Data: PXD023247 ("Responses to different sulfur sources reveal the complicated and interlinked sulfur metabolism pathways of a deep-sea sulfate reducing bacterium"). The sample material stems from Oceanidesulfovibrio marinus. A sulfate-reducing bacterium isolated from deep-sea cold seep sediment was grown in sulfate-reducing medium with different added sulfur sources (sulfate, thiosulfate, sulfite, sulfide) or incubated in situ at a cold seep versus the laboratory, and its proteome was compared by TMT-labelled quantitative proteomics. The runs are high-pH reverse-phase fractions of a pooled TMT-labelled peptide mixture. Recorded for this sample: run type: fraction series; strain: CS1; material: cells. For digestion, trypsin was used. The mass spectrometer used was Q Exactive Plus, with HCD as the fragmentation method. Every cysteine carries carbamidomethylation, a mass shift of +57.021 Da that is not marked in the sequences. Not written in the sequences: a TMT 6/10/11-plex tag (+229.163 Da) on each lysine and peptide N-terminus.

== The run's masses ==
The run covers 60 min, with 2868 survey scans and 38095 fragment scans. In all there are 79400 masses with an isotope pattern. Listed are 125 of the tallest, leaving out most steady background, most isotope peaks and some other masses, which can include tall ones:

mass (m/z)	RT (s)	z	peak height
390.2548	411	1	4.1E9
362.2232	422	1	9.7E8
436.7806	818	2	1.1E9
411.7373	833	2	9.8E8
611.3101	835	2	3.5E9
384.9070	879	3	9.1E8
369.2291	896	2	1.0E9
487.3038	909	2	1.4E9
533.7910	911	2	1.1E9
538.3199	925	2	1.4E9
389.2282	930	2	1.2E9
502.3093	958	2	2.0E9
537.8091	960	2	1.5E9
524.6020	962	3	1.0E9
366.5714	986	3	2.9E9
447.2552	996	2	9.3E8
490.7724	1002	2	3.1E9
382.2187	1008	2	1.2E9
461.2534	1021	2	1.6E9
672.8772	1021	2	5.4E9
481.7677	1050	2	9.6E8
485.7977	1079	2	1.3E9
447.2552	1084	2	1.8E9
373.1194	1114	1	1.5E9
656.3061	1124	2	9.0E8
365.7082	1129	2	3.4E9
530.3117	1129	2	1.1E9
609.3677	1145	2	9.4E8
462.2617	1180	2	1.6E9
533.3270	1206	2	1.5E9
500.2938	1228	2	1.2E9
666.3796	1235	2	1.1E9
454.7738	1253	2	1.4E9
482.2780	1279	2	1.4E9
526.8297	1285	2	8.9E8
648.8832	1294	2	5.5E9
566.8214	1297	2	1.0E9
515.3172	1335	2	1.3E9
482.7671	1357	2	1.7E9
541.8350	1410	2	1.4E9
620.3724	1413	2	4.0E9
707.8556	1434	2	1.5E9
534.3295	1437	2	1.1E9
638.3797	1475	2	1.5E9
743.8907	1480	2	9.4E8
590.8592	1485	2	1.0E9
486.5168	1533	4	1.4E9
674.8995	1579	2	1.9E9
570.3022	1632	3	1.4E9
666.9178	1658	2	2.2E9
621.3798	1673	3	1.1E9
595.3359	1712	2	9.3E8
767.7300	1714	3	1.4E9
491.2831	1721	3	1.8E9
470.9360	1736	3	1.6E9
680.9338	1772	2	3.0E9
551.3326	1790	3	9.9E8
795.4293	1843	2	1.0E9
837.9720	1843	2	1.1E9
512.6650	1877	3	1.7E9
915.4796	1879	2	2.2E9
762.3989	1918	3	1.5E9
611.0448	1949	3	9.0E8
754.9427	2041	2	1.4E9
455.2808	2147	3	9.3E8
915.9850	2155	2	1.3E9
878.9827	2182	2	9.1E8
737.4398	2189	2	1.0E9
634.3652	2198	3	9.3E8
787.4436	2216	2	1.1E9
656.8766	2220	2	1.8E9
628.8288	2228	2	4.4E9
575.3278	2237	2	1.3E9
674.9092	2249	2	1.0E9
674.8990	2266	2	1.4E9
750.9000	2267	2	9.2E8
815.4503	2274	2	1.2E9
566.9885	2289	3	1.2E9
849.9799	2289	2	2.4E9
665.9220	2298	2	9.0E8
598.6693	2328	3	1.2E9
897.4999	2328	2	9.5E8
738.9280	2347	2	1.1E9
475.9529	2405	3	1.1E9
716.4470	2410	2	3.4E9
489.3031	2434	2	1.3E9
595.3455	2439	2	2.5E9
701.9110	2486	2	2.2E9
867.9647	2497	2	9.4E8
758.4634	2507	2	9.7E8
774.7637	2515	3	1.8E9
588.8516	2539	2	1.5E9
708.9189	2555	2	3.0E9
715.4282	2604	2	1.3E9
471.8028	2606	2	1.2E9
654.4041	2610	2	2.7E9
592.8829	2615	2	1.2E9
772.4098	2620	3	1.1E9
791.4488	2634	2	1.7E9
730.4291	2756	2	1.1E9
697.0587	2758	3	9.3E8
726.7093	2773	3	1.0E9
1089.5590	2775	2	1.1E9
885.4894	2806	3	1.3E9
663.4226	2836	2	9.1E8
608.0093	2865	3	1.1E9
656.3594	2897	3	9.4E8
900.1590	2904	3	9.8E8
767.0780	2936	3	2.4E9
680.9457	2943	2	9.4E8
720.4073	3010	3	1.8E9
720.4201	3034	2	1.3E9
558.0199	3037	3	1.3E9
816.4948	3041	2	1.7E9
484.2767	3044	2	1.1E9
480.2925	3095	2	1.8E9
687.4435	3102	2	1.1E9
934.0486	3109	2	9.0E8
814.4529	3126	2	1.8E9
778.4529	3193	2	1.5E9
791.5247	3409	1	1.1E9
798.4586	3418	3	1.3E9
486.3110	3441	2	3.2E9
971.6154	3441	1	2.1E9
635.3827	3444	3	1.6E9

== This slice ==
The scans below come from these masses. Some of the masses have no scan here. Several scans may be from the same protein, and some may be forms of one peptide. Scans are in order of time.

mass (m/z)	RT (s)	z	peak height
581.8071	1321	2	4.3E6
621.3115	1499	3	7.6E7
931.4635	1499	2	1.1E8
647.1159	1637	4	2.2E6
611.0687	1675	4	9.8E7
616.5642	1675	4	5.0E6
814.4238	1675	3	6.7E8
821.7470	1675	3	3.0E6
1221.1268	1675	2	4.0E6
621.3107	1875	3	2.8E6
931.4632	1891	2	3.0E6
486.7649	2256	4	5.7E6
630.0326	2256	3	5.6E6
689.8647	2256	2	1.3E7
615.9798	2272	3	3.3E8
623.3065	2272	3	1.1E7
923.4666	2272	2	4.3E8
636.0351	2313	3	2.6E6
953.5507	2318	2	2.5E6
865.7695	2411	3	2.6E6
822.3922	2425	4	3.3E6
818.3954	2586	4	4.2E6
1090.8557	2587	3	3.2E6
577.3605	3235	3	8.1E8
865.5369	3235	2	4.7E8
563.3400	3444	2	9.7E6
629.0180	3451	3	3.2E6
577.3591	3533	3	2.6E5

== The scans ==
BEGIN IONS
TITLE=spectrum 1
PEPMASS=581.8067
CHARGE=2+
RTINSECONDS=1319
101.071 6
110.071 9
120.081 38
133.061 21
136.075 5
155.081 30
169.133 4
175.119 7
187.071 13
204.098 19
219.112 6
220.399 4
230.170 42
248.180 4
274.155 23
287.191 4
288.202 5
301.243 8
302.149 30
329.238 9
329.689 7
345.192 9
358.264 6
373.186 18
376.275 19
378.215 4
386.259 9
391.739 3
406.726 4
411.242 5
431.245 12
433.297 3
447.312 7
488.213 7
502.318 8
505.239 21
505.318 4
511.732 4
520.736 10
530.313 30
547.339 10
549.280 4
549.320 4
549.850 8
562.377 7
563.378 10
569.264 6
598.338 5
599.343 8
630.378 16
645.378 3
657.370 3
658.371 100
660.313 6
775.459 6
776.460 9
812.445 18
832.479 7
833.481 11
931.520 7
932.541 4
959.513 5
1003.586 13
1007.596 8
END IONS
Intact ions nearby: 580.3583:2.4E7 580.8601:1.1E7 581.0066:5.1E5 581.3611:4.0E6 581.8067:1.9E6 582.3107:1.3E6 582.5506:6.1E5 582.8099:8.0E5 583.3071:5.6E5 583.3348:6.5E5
Explained peaks: 133.061: y1; 204.098: y2; 505.239: y5; 287.191: b1; 431.245: b3; 530.313: b4; 658.371: b5; 812.445: b7; 959.513: b8; 187.071: y2-NH3; 488.213: y5-NH3; 502.318: a4; 630.378: a5; 931.520: a8; 302.149: internal PGF; 373.186: internal PGFA; 101.071: Imm-Q; 120.081: Imm-F; 230.170: intact tag
Candidate peptides:
1. GGSVQPGFAN [almost certain, 99%]
From: Elongation factor G (fusA, A0A6P1ZPD8)

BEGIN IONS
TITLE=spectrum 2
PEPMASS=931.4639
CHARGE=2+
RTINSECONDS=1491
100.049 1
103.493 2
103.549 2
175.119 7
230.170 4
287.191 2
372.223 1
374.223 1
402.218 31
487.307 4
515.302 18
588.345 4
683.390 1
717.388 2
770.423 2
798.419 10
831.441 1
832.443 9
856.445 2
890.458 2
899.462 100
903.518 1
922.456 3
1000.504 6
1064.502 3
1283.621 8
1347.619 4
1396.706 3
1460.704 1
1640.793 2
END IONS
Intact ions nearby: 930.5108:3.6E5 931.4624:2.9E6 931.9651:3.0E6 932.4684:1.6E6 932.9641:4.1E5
Explained peaks: 175.119: y1; 588.345: y5; 717.388: y6; 1064.502: y9; 1347.619: y12; 1460.704: y13; 287.191: b1; 402.218: b2; 515.302: b3; 683.390: b5; 798.419: b6; 372.223: y3-NH3; 899.462: y8-H2O; 1000.504: y9-CH4SO; 1283.621: y12-CH4SO; 1396.706: y13-CH4SO; 374.223: a2; 487.307: a3; 770.423: a6; 922.456: precursor-H2O++; 230.170: intact tag
Candidate peptides:
1. GDIPADM[+15.9949]AEEAQTLR [almost certain, 99%]
From: Elongation factor G (fusA, A0A6P1ZPD8)

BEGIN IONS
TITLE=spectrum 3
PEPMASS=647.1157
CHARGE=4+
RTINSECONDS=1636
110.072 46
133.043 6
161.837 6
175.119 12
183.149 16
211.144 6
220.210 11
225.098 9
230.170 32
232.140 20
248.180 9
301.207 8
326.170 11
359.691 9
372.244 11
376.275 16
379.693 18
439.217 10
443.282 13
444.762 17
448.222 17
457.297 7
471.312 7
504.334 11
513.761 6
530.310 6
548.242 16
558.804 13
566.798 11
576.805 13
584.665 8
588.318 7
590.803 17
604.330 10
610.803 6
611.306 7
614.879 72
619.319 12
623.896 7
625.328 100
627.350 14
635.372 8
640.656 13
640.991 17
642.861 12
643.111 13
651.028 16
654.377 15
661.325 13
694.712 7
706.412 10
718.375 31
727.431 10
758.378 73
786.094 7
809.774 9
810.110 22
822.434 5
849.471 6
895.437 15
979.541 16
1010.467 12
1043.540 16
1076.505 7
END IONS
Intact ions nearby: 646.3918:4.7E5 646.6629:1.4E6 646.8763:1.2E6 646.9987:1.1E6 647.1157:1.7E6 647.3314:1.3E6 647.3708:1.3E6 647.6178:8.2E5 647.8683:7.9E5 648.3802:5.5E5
Explained peaks: 376.275: y1; 504.334: y2; 635.372: y3; 706.412: y4; 727.431: y8++; 849.471: y10++; 444.762: b4++; 566.798: b6++; 530.310: b8+++; 584.665: b9+++; 627.350: b10+++; 651.028: b11+++; 694.712: b12+++; 642.861: precursor-NH3++++; 230.170: intact tag; 643.111: precursor-NH3++++ 13C
Candidate peptides:
1. EKGDEDKVYQAMQK [almost certain, 99%]
From: Elongation factor G (fusA, A0A6P1ZPD8)

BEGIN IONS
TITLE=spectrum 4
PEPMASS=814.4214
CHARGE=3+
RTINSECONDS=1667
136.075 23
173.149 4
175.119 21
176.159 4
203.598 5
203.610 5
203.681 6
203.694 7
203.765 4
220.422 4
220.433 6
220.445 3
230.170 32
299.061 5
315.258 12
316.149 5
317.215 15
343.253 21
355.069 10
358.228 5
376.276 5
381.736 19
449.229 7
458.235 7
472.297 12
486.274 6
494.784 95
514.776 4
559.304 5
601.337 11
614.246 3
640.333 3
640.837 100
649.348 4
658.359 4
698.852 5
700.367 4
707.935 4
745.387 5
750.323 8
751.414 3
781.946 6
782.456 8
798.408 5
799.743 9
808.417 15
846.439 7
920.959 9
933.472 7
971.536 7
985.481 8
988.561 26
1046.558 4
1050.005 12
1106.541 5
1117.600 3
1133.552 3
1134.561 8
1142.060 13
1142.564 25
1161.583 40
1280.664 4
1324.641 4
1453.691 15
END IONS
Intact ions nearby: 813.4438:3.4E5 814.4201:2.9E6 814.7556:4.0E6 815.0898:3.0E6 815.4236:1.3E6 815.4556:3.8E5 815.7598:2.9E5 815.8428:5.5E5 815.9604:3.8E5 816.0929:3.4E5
Explained peaks: 175.119: y1; 317.215: y3++; 381.736: y4++; 988.561: y6; 494.784: y6++; 1117.600: y7; 559.304: y7++; 1280.664: y8; 640.837: y8++; 798.408: y11++; 920.959: y14++; 985.481: y15++; 1050.005: y16++; 343.253: b1; 472.297: b2; 601.337: b3; 658.359: b4; 745.387: b5; 846.439: b6; 933.472: b7; 1046.558: b8; 1161.583: b9; 1324.641: b10; 1453.691: b11; 971.536: y6-NH3; 486.274: y6-NH3++; 315.258: a1; 808.417: precursor-H2O+++; 316.149: internal SLD; 136.075: Imm-Y; 230.170: intact tag
Candidate peptides:
1. IEEGSTSLDYEPEETKR [almost certain, 99%]
From: Elongation factor G (fusA, A0A6P1ZPD8)

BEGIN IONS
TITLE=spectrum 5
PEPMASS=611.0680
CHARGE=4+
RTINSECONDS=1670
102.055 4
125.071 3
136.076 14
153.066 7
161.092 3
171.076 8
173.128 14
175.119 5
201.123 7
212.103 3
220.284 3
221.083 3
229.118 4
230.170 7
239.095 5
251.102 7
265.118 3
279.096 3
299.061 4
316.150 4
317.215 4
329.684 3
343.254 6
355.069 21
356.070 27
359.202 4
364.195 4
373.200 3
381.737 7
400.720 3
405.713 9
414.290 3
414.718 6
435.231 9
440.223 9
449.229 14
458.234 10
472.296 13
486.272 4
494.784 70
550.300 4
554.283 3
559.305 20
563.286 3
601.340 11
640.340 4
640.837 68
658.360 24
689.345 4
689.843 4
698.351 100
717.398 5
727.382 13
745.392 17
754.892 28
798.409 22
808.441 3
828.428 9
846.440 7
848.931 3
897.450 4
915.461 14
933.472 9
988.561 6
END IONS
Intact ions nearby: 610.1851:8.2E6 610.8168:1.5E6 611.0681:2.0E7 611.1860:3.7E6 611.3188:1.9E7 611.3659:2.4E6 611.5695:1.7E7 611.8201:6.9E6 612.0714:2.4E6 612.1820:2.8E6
Same neutral mass as scan 4, at another charge and at about the same time. Recurring here: that scan's y1, y3++, y4++, y6, y6++, y7++, y8++ and y11++.
Explained peaks: 175.119: y1; 317.215: y3++; 381.737: y4++; 988.561: y6; 494.784: y6++; 559.305: y7++; 640.837: y8++; 698.351: y9++; 754.892: y10++; 798.409: y11++; 848.931: y12++; 343.254: b1; 472.296: b2; 601.340: b3; 658.360: b4; 745.392: b5; 846.440: b6; 933.472: b7; 486.272: y6-NH3++; 550.300: y7-H2O++; 689.345: y9-H2O++; 689.843: y9-NH3++; 727.382: b5-H2O; 828.428: b6-H2O; 915.461: b7-H2O; 717.398: a5; 173.128: internal SL-CO; 201.123: internal SL; 229.118: internal LD; 251.102: internal DY-CO; 279.096: internal DY; 316.150: internal SLD; 102.055: Imm-E; 136.076: Imm-Y; 230.170: intact tag
Candidate peptides:
1. IEEGSTSLDYEPEETKR [almost certain, 99%]
From: Elongation factor G (fusA, A0A6P1ZPD8)

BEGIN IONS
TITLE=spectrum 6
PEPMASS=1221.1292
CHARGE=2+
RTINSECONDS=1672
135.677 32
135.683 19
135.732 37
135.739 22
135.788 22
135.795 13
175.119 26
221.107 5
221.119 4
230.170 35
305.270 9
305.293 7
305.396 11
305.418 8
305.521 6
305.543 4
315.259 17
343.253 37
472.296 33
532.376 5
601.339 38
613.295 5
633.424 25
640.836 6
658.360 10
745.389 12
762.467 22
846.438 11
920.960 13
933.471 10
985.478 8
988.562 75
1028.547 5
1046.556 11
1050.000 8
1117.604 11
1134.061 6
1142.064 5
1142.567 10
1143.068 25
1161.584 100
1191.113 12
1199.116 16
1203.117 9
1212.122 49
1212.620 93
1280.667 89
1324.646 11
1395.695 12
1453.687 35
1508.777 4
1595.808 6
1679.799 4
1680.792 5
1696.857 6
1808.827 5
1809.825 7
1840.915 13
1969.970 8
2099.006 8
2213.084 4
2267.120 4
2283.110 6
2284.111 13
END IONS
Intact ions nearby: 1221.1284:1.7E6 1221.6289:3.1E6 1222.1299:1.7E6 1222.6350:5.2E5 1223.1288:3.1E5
Same neutral mass as scan 5, in a different charge state and at about the same time. Shared peaks include scan 5's b3, b4, b5, b6, b7, y1, y6 and y8++.
Explained peaks: 175.119: y1; 532.376: y2; 633.424: y3; 762.467: y4; 988.562: y6; 1117.604: y7; 1280.667: y8; 640.836: y8++; 1395.695: y9; 1508.777: y10; 1595.808: y11; 1696.857: y12; 1840.915: y14; 920.960: y14++; 985.478: y15++; 2099.006: y16; 1050.000: y16++; 343.253: b1; 472.296: b2; 601.339: b3; 658.360: b4; 745.389: b5; 846.438: b6; 933.471: b7; 1046.556: b8; 1161.584: b9; 1324.646: b10; 1453.687: b11; 1808.827: b14; 2267.120: b16; 1134.061: b16++; 1028.547: b8-H2O; 315.259: a1; 1212.122: precursor-H2O++; 1212.620: precursor-NH3++; 230.170: intact tag; 1809.825: b14 13C
Candidate peptides:
1. IEEGSTSLDYEPEETKR [almost certain, 99%]
From: Elongation factor G (fusA, A0A6P1ZPD8)

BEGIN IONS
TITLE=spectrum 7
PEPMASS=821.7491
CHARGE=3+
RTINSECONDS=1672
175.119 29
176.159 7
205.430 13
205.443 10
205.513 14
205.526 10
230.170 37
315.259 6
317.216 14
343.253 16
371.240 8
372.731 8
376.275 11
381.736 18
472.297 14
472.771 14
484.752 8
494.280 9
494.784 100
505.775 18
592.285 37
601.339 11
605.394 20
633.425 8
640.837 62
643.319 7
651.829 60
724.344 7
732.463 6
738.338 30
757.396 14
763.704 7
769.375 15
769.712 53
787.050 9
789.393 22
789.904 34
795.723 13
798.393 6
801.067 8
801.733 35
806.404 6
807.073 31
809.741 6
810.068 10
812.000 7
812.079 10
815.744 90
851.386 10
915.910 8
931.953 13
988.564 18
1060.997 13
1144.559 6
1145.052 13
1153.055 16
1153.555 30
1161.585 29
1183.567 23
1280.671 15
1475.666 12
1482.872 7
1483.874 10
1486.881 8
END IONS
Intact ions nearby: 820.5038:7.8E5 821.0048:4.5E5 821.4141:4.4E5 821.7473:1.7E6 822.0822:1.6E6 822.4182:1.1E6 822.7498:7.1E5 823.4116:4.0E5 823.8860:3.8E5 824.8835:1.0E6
Relative to scan 6, the neutral mass is about 21.98 Da heavier. Recurring here: scan 6's b1, b2, b3, y1, y3, y6, y8 and y8++. Moved by the same mass, divided by the ion's charge: that scan's b9 to 1183.567, b11 to 1475.666, b16++ to 1145.052, y14++ to 931.953, y16++ to 1060.997.
Explained peaks: 175.119: y1; 633.425: y3; 317.216: y3++; 381.736: y4++; 988.564: y6; 494.784: y6++; 1280.671: y8; 640.837: y8++; 931.953: y14++; 1060.997: y16++; 343.253: b1; 472.297: b2; 601.339: b3; 1183.567: b9; 1475.666: b11; 1145.052: b16++; 372.731: y4-H2O++; 315.259: a1; 815.744: precursor-H2O+++; 230.170: intact tag
Candidate peptides:
1. IEEGSTSLDYEPEETKR + a sodium ion in place of a proton (+21.982 Da) (site open) [highly likely, 90%]
From: Elongation factor G (fusA, A0A6P1ZPD8)

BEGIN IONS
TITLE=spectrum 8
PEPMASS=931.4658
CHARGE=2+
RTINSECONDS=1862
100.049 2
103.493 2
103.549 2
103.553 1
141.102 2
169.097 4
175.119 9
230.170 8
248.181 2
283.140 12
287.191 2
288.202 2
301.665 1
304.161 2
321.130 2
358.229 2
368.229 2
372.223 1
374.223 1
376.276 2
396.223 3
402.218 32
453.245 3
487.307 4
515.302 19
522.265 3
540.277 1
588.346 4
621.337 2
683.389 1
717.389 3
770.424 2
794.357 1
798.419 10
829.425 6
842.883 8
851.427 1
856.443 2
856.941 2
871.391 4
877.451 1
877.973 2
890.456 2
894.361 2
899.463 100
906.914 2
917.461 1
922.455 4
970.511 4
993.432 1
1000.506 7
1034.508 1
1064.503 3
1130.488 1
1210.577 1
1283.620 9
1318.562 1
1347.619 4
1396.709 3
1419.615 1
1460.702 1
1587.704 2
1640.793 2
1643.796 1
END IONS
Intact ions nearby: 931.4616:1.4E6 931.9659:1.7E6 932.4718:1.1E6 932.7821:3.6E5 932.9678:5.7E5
The same precursor as scan 2, but 6 min later. Recurring here: scan 2's b5, b6, y1, y5, y6, y9, y12 and y13.
Explained peaks: 175.119: y1; 288.202: y2; 588.346: y5; 717.389: y6; 917.461: y8; 1064.503: y9; 1347.619: y12; 1460.702: y13; 287.191: b1; 402.218: b2; 515.302: b3; 683.389: b5; 798.419: b6; 372.223: y3-NH3; 899.463: y8-H2O; 1000.506: y9-CH4SO; 1283.620: y12-CH4SO; 1396.709: y13-CH4SO; 1210.577: b10-CH4SO; 374.223: a2; 487.307: a3; 770.424: a6; 922.455: precursor-H2O++; 141.102: internal PA-CO; 169.097: internal PA; 230.170: intact tag
Candidate peptides:
1. GDIPADM[+15.9949]AEEAQTLR [almost certain, 99%]
From: Elongation factor G (fusA, A0A6P1ZPD8)

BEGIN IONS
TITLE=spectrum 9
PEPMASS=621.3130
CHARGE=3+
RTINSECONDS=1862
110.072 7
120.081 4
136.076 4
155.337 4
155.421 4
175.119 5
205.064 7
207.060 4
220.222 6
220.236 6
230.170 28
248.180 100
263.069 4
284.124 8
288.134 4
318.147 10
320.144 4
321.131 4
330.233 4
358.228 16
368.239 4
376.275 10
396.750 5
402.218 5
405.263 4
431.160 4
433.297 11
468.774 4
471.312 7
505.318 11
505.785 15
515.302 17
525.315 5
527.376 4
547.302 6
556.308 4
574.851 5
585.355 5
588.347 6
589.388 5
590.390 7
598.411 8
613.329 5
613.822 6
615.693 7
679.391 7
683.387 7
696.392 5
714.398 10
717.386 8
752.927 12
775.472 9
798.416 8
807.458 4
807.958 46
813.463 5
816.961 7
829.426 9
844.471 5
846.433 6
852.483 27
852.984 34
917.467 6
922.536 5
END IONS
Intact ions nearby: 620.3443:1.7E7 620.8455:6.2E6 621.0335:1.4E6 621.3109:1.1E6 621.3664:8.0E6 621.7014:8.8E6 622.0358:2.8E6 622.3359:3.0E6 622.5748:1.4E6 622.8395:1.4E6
The same neutral mass as scan 8, at another charge and at about the same time. Recurring here: scan 8's b2, b3, b5, b6, y1, y5, y6 and y8.
Explained peaks: 175.119: y1; 588.347: y5; 717.386: y6; 846.433: y7; 917.467: y8; 402.218: b2; 515.302: b3; 683.387: b5; 798.416: b6; 230.170: intact tag
Candidate peptides:
1. GDIPADM[+15.9949]AEEAQTLR [highly likely, 90%]
From: Elongation factor G (fusA, A0A6P1ZPD8)

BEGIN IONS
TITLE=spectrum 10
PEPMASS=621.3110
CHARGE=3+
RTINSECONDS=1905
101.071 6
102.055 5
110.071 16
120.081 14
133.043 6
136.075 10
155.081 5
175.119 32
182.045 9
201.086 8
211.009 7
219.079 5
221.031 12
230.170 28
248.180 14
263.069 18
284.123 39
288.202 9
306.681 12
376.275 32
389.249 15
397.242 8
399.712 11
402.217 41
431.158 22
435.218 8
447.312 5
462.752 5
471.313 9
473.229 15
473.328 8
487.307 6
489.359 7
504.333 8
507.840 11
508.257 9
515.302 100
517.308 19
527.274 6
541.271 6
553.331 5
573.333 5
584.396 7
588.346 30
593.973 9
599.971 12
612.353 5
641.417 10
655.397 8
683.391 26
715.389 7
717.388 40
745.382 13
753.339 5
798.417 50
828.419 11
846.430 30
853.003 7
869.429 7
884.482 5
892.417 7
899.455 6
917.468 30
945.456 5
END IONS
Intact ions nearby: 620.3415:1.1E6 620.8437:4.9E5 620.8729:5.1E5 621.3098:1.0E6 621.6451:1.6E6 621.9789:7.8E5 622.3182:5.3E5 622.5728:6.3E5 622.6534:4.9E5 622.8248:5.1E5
The same neutral mass as scan 2, in a different charge state, but 7 min later. The peaks in common include that scan's b2, b3, b5, b6, y1, y5 and y6.
Explained peaks: 175.119: y1; 288.202: y2; 389.249: y3; 517.308: y4; 588.346: y5; 717.388: y6; 846.430: y7; 917.468: y8; 402.217: b2; 515.302: b3; 612.353: b4; 683.391: b5; 798.417: b6; 945.456: b7; 828.419: y7-H2O; 899.455: y8-H2O; 487.307: a3; 655.397: a5; 201.086: internal AE; 219.079: internal M[+15.9949]A; 263.069: internal DM[+15.9949]; 284.123: internal PAD; 431.158: internal PADM[+15.9949]; 101.071: Imm-Q; 102.055: Imm-E; 230.170: intact tag
Candidate peptides:
1. GDIPADM[+15.9949]AEEAQTLR [almost certain, 99%]
From: Elongation factor G (fusA, A0A6P1ZPD8)

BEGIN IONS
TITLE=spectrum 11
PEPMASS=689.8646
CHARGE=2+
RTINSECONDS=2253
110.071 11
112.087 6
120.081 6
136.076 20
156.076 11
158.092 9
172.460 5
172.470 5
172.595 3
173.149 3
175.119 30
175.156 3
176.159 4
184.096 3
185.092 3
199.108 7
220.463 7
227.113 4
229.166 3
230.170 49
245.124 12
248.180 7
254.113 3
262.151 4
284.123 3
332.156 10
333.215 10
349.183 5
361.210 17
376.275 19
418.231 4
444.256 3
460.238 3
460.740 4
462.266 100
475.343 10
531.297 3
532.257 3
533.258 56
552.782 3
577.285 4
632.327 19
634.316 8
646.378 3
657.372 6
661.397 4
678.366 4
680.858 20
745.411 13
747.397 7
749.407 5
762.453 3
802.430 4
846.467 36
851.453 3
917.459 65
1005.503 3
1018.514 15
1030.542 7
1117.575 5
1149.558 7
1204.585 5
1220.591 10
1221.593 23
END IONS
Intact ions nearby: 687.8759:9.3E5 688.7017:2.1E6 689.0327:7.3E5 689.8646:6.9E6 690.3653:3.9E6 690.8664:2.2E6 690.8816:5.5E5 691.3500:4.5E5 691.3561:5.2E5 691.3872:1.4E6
Explained peaks: 175.119: y1; 262.151: y2; 349.183: y3; 462.266: y4; 634.316: y6; 747.397: y7; 846.467: y8; 1018.514: y10; 361.210: b1; 418.231: b2; 533.258: b3; 632.327: b4; 745.411: b5; 802.430: b6; 917.459: b7; 1030.542: b8; 1117.575: b9; 158.092: y1-NH3; 245.124: y2-NH3; 332.156: y3-NH3; 444.256: y4-H2O; 333.215: a1; 680.858: precursor-H2O++; 112.087: Imm-R-NH3; 230.170: intact tag
Candidate peptides:
1. MGDVIGDLSSR [almost certain, 99%]
From: Elongation factor G (fusA, A0A6P1ZPD8)

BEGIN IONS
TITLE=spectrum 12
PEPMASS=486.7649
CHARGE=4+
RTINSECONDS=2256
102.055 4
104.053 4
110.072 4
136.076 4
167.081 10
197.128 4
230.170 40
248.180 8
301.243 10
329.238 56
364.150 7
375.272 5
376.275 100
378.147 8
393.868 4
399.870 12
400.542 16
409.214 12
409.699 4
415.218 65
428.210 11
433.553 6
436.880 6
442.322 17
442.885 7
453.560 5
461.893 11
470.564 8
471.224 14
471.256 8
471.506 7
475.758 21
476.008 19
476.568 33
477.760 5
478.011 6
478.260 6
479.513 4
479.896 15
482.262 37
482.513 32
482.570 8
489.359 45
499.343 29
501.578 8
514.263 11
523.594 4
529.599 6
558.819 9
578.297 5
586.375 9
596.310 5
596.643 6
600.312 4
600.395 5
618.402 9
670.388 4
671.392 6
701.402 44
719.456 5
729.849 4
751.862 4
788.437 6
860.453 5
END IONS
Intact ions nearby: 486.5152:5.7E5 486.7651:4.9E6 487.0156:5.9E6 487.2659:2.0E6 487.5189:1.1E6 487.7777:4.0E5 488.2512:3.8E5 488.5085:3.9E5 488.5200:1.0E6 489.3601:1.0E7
Explained peaks: -
Candidate peptides: no confident match

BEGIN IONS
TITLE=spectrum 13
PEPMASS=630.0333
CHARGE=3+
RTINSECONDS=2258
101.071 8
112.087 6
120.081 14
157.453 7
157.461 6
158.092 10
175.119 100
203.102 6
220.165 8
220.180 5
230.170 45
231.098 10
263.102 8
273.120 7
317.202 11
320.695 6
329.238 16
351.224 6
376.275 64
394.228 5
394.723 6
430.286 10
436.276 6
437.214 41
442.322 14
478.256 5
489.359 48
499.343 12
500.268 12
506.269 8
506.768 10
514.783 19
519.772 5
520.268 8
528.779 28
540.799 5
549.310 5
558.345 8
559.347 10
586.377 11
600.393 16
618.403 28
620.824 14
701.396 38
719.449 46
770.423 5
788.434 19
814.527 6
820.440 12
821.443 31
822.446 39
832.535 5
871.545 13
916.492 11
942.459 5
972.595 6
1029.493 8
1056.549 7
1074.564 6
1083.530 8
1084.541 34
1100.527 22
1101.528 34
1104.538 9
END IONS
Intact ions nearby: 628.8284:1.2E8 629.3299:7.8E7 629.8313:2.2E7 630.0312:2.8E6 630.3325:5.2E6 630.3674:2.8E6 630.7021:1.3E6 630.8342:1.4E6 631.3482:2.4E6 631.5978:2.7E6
Explained peaks: 376.275: y1; 489.359: y2; 618.403: y3; 719.449: y4; 832.535: y5; 972.595: y7; 329.238: b1; 442.322: b2; 499.343: b3; 586.377: b4; 701.396: b5; 788.434: b6; 916.492: b7; 1056.549: b9; 600.393: y3-H2O; 351.224: y4-H2O++; 814.527: y5-H2O; 871.545: y6-H2O; 436.276: y6-H2O++; 770.423: b6-H2O; 101.071: Imm-Q; 230.170: intact tag
Candidate peptides:
1. VLGSDSQT[-18.0106]GITEIK [more likely than not, 75%]
2. other [less likely, 25%]
From: Elongation factor G (fusA, A0A6P1ZPD8), if the peptide is right

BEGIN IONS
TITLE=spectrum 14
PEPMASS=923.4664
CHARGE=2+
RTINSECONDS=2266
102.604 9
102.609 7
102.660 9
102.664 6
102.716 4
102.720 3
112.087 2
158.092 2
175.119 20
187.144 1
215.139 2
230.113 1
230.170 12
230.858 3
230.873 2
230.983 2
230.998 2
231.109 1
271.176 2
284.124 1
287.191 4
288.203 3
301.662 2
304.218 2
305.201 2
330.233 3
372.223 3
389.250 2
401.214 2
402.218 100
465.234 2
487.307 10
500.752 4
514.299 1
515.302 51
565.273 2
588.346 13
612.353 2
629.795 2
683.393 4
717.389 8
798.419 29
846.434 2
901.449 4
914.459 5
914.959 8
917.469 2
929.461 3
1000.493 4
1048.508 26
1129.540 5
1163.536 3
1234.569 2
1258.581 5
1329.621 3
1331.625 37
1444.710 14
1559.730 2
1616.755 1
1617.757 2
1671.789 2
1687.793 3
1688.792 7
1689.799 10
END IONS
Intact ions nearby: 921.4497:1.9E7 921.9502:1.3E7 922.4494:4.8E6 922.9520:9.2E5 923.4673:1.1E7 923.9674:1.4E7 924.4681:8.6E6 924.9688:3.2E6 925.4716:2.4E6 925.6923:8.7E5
Relative to scan 10, this peptide measures about 15.99 Da lighter. Recurring here: that scan's b6, y1, y2, y3, y5, y6, y7 and y8. Moved by the same mass: scan 10's b7 to 929.461.
Explained peaks: 175.119: y1; 288.203: y2; 389.250: y3; 588.346: y5; 717.389: y6; 846.434: y7; 917.469: y8; 1048.508: y9; 1163.536: y10; 1234.569: y11; 1331.625: y12; 1444.710: y13; 1559.730: y14; 287.191: b1; 402.218: b2; 515.302: b3; 612.353: b4; 683.393: b5; 798.419: b6; 929.461: b7; 1000.493: b8; 1129.540: b9; 1258.581: b10; 1329.621: b11; 158.092: y1-NH3; 271.176: y2-NH3; 372.223: y3-NH3; 487.307: a3; 914.459: precursor-H2O++; 914.959: precursor-NH3++; 187.144: internal TL-CO; 215.139: internal TL; 230.113: internal QT; 284.124: internal PAD; 112.087: Imm-R-NH3; 230.170: intact tag
Candidate peptides:
1. GDIPADMAEEAQTLR [almost certain, 99%]
From: Elongation factor G (fusA, A0A6P1ZPD8)

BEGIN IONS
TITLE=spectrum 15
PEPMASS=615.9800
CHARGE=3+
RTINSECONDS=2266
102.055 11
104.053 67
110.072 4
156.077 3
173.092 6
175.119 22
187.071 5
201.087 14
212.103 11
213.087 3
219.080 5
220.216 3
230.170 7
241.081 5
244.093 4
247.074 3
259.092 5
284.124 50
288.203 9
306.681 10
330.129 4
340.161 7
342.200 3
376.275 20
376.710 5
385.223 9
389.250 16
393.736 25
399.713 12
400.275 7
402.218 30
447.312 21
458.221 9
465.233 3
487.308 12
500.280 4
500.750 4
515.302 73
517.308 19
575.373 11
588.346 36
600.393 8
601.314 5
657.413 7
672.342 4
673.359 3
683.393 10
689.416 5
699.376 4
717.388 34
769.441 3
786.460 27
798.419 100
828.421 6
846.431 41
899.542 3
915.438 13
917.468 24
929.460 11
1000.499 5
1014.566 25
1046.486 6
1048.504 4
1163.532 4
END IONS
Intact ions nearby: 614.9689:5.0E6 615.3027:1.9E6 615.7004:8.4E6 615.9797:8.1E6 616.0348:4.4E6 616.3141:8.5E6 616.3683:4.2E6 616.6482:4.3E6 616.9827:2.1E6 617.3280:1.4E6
The same neutral mass as scan 14, at another charge and at about the same time. The peaks in common include that scan's y2, y3, y5, y6, y7, y8, y9 and y10.
Explained peaks: 175.119: y1; 288.203: y2; 389.250: y3; 517.308: y4; 588.346: y5; 717.388: y6; 846.431: y7; 917.468: y8; 1048.504: y9; 1163.532: y10; 402.218: b2; 515.302: b3; 683.393: b5; 798.419: b6; 929.460: b7; 1000.499: b8; 500.280: y4-NH3; 699.376: y6-H2O; 828.421: y7-H2O; 487.308: a3; 173.092: internal AE-CO; 187.071: internal AD; 201.087: internal AE; 219.080: internal DM-CO; 241.081: internal EE-H2O; 247.074: internal DM; 259.092: internal EE; 284.124: internal PAD; 330.129: internal AEE; 102.055: Imm-E; 104.053: Imm-M; 230.170: intact tag
Candidate peptides:
1. GDIPADMAEEAQTLR [almost certain, 99%]
From: Elongation factor G (fusA, A0A6P1ZPD8)

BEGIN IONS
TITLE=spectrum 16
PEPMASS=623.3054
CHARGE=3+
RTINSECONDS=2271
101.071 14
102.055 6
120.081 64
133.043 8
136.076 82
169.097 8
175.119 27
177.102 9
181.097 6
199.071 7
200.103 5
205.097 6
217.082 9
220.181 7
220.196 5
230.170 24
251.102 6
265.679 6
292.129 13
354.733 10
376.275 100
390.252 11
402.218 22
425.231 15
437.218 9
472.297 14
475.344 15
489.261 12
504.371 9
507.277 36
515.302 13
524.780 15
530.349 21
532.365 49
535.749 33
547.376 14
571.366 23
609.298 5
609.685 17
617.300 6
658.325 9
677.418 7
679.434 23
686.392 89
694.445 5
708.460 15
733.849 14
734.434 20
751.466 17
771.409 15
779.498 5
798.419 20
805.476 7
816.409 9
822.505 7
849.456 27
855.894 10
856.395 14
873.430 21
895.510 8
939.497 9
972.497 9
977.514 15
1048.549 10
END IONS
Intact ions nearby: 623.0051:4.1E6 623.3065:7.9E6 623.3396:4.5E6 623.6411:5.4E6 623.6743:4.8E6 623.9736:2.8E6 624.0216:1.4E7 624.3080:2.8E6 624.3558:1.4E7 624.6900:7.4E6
Explained peaks: -
Candidate peptides: none found

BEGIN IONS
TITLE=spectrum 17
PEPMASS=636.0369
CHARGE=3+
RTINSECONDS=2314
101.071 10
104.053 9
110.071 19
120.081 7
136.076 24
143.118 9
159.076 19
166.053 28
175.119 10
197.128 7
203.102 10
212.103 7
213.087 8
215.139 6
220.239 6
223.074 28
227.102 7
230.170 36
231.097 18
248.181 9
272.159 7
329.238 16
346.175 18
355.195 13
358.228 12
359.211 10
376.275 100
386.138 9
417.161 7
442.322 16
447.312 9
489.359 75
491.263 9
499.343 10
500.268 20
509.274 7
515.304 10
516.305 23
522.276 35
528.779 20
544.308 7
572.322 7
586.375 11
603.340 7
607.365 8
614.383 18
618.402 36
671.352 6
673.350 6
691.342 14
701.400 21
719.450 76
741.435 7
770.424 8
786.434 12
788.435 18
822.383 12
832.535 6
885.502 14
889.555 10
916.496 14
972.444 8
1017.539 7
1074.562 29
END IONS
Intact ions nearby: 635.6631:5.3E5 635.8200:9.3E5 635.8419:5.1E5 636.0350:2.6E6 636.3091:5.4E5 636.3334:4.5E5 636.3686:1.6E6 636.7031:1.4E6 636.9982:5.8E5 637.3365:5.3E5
Explained peaks: 376.275: y1; 489.359: y2; 618.402: y3; 719.450: y4; 832.535: y5; 889.555: y6; 329.238: b1; 442.322: b2; 499.343: b3; 586.375: b4; 701.400: b5; 788.435: b6; 916.496: b7; 1017.539: b8; 1074.562: b9; 770.424: b6-H2O; 159.076: internal TG; 197.128: internal IT-H2O; 203.102: internal TE-CO; 213.087: internal TE-H2O; 215.139: internal IT; 231.097: internal TE; 272.159: internal TGI; 101.071: Imm-Q; 230.170: intact tag
Candidate peptides:
1. VLGSDSQTGITEIK [almost certain, 99%]
From: Elongation factor G (fusA, A0A6P1ZPD8)

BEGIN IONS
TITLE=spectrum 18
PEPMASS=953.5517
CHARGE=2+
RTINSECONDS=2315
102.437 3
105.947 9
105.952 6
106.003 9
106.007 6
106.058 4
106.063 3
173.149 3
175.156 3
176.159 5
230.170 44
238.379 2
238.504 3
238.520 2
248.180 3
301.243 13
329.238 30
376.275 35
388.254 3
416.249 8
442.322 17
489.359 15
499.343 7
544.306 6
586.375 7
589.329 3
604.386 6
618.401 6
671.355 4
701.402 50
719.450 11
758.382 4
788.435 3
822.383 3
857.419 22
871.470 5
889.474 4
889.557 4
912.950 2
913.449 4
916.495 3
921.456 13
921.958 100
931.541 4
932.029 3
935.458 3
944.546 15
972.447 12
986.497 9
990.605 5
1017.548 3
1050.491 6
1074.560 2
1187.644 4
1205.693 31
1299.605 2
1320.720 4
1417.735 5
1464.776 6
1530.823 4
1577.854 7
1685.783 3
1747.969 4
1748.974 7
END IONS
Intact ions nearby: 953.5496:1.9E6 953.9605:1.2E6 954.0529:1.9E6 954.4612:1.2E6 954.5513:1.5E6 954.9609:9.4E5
Same neutral mass as scan 17, at another charge and at about the same time. Shared peaks include scan 17's b7, b8, b9, y1, y2, y3, y4 and y6.
Explained peaks: 376.275: y1; 489.359: y2; 618.401: y3; 719.450: y4; 889.557: y6; 990.605: y7; 1205.693: y9; 1320.720: y10; 1464.776: y12; 1577.854: y13; 329.238: b1; 442.322: b2; 499.343: b3; 586.375: b4; 701.402: b5; 788.435: b6; 916.495: b7; 1017.548: b8; 1074.560: b9; 1187.644: b10; 1417.735: b12; 1530.823: b13; 301.243: a1; 944.546: precursor-H2O++; 230.170: intact tag
Candidate peptides:
1. VLGSDSQTGITEIK [almost certain, 99%]
From: Elongation factor G (fusA, A0A6P1ZPD8)

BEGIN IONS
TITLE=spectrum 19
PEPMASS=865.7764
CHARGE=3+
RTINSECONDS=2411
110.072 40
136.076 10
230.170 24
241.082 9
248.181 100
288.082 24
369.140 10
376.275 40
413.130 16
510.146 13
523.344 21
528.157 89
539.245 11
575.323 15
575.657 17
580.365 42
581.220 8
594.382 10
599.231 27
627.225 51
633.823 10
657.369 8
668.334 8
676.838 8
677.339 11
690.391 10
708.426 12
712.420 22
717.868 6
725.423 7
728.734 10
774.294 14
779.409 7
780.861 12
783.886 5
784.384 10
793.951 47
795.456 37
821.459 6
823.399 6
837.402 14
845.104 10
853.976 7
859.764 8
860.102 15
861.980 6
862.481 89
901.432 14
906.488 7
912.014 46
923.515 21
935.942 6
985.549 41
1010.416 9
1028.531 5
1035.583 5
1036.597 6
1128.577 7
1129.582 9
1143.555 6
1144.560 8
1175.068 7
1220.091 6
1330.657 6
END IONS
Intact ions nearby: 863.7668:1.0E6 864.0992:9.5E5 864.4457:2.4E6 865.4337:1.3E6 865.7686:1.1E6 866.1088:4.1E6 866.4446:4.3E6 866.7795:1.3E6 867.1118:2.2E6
Explained peaks: 376.275: y1; 523.344: y2; 594.382: y3; 725.423: y4; 1028.531: y7; 1143.555: y8; 821.459: b5; 1128.577: b8; 676.838: b10++; 783.886: b12++; 859.764: precursor-NH3+++; 110.072: Imm-H; 136.076: Imm-Y; 230.170: intact tag; 677.339: b10++ 13C; 784.384: b12++ 13C; 860.102: precursor-NH3+++ 13C; 1129.582: b8 13C; 1144.560: y8 13C
Candidate peptides:
1. VTLYDGSYHSVDSSEMAFK as its M+1 isotope [more likely than not, 80%]
2. other [less likely, 20%]
From: Elongation factor G (fusA, A0A6P1ZPD8), if the peptide is right

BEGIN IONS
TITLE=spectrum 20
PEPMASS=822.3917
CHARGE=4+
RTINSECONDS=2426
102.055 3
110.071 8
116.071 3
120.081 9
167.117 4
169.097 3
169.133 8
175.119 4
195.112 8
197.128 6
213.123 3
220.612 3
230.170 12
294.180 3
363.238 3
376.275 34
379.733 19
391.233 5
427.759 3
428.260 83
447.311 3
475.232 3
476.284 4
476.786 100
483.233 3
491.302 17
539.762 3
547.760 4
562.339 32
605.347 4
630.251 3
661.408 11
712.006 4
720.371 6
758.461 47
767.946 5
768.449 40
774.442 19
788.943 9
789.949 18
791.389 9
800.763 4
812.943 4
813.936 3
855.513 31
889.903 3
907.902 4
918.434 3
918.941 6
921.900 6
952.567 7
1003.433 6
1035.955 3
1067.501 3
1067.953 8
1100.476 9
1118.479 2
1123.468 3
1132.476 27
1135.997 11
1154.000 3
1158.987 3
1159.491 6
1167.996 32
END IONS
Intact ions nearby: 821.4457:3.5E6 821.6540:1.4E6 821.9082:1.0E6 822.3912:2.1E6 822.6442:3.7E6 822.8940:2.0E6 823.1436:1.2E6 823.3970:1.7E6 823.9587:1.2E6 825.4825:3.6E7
Explained peaks: 376.275: y1; 491.302: y2; 562.339: y3; 661.408: y4; 758.461: y5; 379.733: y5++; 855.513: y6; 428.260: y6++; 952.567: y7; 476.786: y7++; 791.389: b6; 921.900: b15++; 1003.433: b16++; 1067.953: b17++; 1132.476: b18++; 1167.996: b19++; 1123.468: b18-H2O++; 1158.987: b19-H2O++; 1159.491: b19-NH3++; 167.117: internal PP-CO; 169.097: internal AP; 169.133: internal PV-CO; 195.112: internal PP; 197.128: internal PV; 294.180: internal PPV; 391.233: internal PPPV; 102.055: Imm-E; 110.071: Imm-H; 120.081: Imm-F; 230.170: intact tag
Candidate peptides:
1. SMTGGQGTFAM[+15.9949]EFDHYEEAPPPVADK [highly likely, 85%]
2. other [less likely, 15%]
From: Elongation factor G (fusA, A0A6P1ZPD8)

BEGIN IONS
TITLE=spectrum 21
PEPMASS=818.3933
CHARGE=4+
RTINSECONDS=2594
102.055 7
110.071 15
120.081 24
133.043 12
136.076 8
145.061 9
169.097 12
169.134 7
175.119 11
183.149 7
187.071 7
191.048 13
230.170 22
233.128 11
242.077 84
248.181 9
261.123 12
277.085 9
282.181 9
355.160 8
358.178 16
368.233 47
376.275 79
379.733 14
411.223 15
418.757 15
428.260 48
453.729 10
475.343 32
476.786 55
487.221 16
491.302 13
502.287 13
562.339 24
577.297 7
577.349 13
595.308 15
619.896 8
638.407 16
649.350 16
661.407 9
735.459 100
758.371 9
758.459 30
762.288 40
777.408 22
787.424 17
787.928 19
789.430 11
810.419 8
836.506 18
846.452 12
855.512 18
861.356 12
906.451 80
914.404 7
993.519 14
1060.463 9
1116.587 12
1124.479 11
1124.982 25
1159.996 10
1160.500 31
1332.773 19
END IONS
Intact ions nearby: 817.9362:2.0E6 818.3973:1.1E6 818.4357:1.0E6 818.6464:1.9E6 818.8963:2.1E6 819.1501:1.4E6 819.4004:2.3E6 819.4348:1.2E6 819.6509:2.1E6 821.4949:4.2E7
Relative to scan 20, the neutral mass is about 15.99 Da lighter. The peaks in common include that scan's y2, y3, y4, y5, y5++, y6, y6++ and y7++. Moved by the same mass, divided by the ion's charge: scan 20's b18++ to 1124.479, b19++ to 1159.996.
Explained peaks: 376.275: y1; 491.302: y2; 562.339: y3; 661.407: y4; 758.459: y5; 379.733: y5++; 855.512: y6; 428.260: y6++; 476.786: y7++; 1124.479: b18++; 1159.996: b19++; 577.297: internal PPPVAD; 102.055: Imm-E; 110.071: Imm-H; 120.081: Imm-F; 136.076: Imm-Y; 230.170: intact tag; 1124.982: b18++ 13C
Candidate peptides:
1. SMTGGQGTFAMEFDHYEEAPPPVADK [highly likely, 90%]
From: Elongation factor G (fusA, A0A6P1ZPD8)

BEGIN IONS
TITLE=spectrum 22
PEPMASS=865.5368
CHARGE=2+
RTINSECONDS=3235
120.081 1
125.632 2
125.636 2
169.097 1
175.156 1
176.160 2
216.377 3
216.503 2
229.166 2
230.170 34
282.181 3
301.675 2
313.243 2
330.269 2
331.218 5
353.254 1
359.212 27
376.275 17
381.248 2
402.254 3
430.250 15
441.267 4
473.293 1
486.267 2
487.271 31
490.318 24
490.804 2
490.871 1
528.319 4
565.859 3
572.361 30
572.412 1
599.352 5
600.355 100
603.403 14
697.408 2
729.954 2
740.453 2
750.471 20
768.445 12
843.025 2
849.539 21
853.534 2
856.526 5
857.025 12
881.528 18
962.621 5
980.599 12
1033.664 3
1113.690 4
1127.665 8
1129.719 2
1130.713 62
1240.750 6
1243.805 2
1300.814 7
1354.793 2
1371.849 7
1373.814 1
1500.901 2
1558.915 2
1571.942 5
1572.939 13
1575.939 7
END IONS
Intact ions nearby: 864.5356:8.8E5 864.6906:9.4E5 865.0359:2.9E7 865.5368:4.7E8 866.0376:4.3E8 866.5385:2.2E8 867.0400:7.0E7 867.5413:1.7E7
Explained peaks: 376.275: y1; 490.318: y2; 603.403: y3; 750.471: y4; 849.539: y5; 962.621: y6; 1033.664: y7; 1130.713: y8; 565.859: y8++; 1243.805: y9; 1300.814: y10; 1371.849: y11; 359.212: b1; 430.250: b2; 487.271: b3; 600.355: b4; 697.408: b5; 768.445: b6; 881.528: b7; 980.599: b8; 1127.665: b9; 1240.750: b10; 1354.793: b11; 473.293: y2-NH3; 1113.690: y8-NH3; 331.218: a1; 402.254: a2; 572.361: a4; 740.453: a6; 853.534: a7; 856.526: precursor-H2O++; 857.025: precursor-NH3++; 169.097: internal PA; 282.181: internal LPA; 381.248: internal PAIV; 528.319: internal PAIVF; 120.081: Imm-F; 230.170: intact tag
Candidate peptides:
1. EAGLPAIVFINK [almost certain, 99%]
From: Elongation factor G (fusA, A0A6P1ZPD8)

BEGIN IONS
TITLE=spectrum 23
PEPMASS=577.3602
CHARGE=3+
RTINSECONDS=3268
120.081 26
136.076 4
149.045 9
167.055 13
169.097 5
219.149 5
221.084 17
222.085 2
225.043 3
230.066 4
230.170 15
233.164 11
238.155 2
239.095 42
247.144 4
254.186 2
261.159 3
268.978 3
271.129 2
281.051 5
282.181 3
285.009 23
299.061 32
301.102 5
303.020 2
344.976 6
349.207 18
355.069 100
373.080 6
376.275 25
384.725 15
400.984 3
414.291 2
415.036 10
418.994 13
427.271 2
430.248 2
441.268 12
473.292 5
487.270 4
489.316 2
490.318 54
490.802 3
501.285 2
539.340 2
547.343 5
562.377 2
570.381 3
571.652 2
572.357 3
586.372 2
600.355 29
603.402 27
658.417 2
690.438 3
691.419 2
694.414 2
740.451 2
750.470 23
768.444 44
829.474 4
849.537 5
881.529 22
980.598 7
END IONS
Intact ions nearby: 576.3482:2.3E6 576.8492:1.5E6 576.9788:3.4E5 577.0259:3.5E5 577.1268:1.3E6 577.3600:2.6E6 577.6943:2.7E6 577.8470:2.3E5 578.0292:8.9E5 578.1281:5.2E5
The same neutral mass as scan 22, at another charge. Recurring here: scan 22's b6, b7, b8, y1, y2, y3, y4 and y5.
Explained peaks: 376.275: y1; 490.318: y2; 603.402: y3; 750.470: y4; 849.537: y5; 430.248: b2; 487.270: b3; 600.355: b4; 768.444: b6; 881.529: b7; 980.598: b8; 473.292: y2-NH3; 586.372: y3-NH3; 572.357: a4; 740.451: a6; 282.181: internal LPA; 120.081: Imm-F; 230.170: intact tag
Candidate peptides:
1. EAGLPAIVFINK [almost certain, 99%]
From: Elongation factor G (fusA, A0A6P1ZPD8)

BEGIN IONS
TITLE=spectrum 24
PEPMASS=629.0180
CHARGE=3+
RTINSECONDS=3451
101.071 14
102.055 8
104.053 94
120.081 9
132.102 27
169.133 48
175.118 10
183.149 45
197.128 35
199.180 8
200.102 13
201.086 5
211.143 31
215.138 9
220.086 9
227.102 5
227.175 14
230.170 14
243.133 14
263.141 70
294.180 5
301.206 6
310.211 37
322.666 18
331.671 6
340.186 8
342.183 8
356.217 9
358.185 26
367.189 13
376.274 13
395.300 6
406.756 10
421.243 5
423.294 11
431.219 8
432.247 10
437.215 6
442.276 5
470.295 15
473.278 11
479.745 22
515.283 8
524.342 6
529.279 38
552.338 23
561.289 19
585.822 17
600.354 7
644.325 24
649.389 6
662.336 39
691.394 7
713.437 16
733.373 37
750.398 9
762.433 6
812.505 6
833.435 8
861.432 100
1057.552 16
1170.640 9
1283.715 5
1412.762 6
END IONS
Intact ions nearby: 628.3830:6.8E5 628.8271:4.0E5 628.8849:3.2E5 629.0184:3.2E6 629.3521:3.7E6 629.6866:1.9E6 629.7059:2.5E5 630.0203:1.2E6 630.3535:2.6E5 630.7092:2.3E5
Explained peaks: 132.102: y1; 263.141: y2; 473.278: y4; 301.206: b1; 432.247: b2; 561.289: b3; 662.336: b4; 733.373: b5; 861.432: b6; 1057.552: b8; 1170.640: b9; 1283.715: b10; 1412.762: b11; 644.325: b4-H2O; 833.435: a6; 169.133: internal PV-CO; 183.149: internal PI-CO; 197.128: internal PV; 199.180: internal LL-CO; 200.102: internal AQ; 211.143: internal PI; 215.138: internal LE-CO; 227.102: internal EP; 227.175: internal LL; 243.133: internal LE; 310.211: internal PVL; 340.186: internal LEP; 342.183: internal PIM; 356.217: internal LLE; 423.294: internal PVLL; 552.338: internal PVLLE; 649.389: internal PVLLEP; 101.071: Imm-Q; 102.055: Imm-E; 104.053: Imm-M; 230.170: intact tag
Candidate peptides:
1. AMETAQPVLLEPIML [almost certain, 99%]
From: Elongation factor G (fusA, A0A6P1ZPD8)

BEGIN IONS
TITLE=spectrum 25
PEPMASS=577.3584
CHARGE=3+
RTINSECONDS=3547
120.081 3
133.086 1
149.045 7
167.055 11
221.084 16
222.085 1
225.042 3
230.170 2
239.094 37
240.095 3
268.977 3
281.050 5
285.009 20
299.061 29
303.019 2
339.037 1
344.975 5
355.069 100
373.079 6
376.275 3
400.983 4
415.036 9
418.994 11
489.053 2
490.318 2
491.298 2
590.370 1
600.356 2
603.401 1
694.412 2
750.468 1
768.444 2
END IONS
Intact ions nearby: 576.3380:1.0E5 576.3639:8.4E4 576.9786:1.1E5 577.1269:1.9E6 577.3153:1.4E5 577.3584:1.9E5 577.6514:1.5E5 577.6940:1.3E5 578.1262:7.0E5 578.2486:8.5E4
The same precursor as scan 23, but 5 min later. Recurring here: that scan's b4, b6, y1, y2, y3 and y4.
Explained peaks: 376.275: y1; 490.318: y2; 603.401: y3; 750.468: y4; 600.356: b4; 768.444: b6; 120.081: Imm-F; 230.170: intact tag
Candidate peptides:
1. EAGLPAIVFINK [highly likely, 90%]
From: Elongation factor G (fusA, A0A6P1ZPD8)

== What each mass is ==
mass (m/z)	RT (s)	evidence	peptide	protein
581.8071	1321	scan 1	GGSVQPGFAN	fusA
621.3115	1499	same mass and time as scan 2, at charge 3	GDIPADM[+15.9949]AEEAQTLR	fusA
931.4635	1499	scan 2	GDIPADM[+15.9949]AEEAQTLR	fusA
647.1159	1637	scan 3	EKGDEDKVYQAMQK	fusA
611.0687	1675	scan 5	IEEGSTSLDYEPEETKR	fusA
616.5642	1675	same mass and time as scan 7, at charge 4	IEEGSTSLDYEPEETKR with a sodium ion in place of a proton (+21.982 Da) (unlocalised)	fusA
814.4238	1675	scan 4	IEEGSTSLDYEPEETKR	fusA
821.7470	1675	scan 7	IEEGSTSLDYEPEETKR + a sodium ion in place of a proton (+21.982 Da) (site open)	fusA
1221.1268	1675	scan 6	IEEGSTSLDYEPEETKR	fusA
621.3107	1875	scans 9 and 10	GDIPADM[+15.9949]AEEAQTLR	fusA
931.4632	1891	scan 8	GDIPADM[+15.9949]AEEAQTLR	fusA
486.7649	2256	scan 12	unlabelled	-
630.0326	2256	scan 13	VLGSDSQT[-18.0106]GITEIK (uncertain)	fusA, if the peptide is right
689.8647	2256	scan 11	MGDVIGDLSSR	fusA
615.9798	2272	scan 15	GDIPADMAEEAQTLR	fusA
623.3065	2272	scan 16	unlabelled	-
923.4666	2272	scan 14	GDIPADMAEEAQTLR	fusA
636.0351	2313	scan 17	VLGSDSQTGITEIK	fusA
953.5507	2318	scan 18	VLGSDSQTGITEIK	fusA
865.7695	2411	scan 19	VTLYDGSYHSVDSSEMAFK as its M+1 isotope (uncertain)	fusA, if the peptide is right
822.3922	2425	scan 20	SMTGGQGTFAM[+15.9949]EFDHYEEAPPPVADK	fusA
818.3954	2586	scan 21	SMTGGQGTFAMEFDHYEEAPPPVADK	fusA
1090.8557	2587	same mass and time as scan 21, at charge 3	SMTGGQGTFAMEFDHYEEAPPPVADK	fusA
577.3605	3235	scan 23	EAGLPAIVFINK	fusA
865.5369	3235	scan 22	EAGLPAIVFINK	fusA
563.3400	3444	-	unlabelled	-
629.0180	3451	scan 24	AMETAQPVLLEPIML	fusA
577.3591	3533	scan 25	EAGLPAIVFINK	fusA

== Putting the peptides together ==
- Scans 1, 2, 3, 4, 5, 6, 7, 8, 9, 10, 11, 14, 15, 17, 18, 20, 21, 22, 23, 24 and 25: 9 peptides of Elongation factor G (fusA, A0A6P1ZPD8). These scans cover residues 41-67, 123-134, 193-207, 407-420, 583-597, 607-617, 621-634 and 651-676 of its 686 residues. Scans 13 and 19 may belong here too.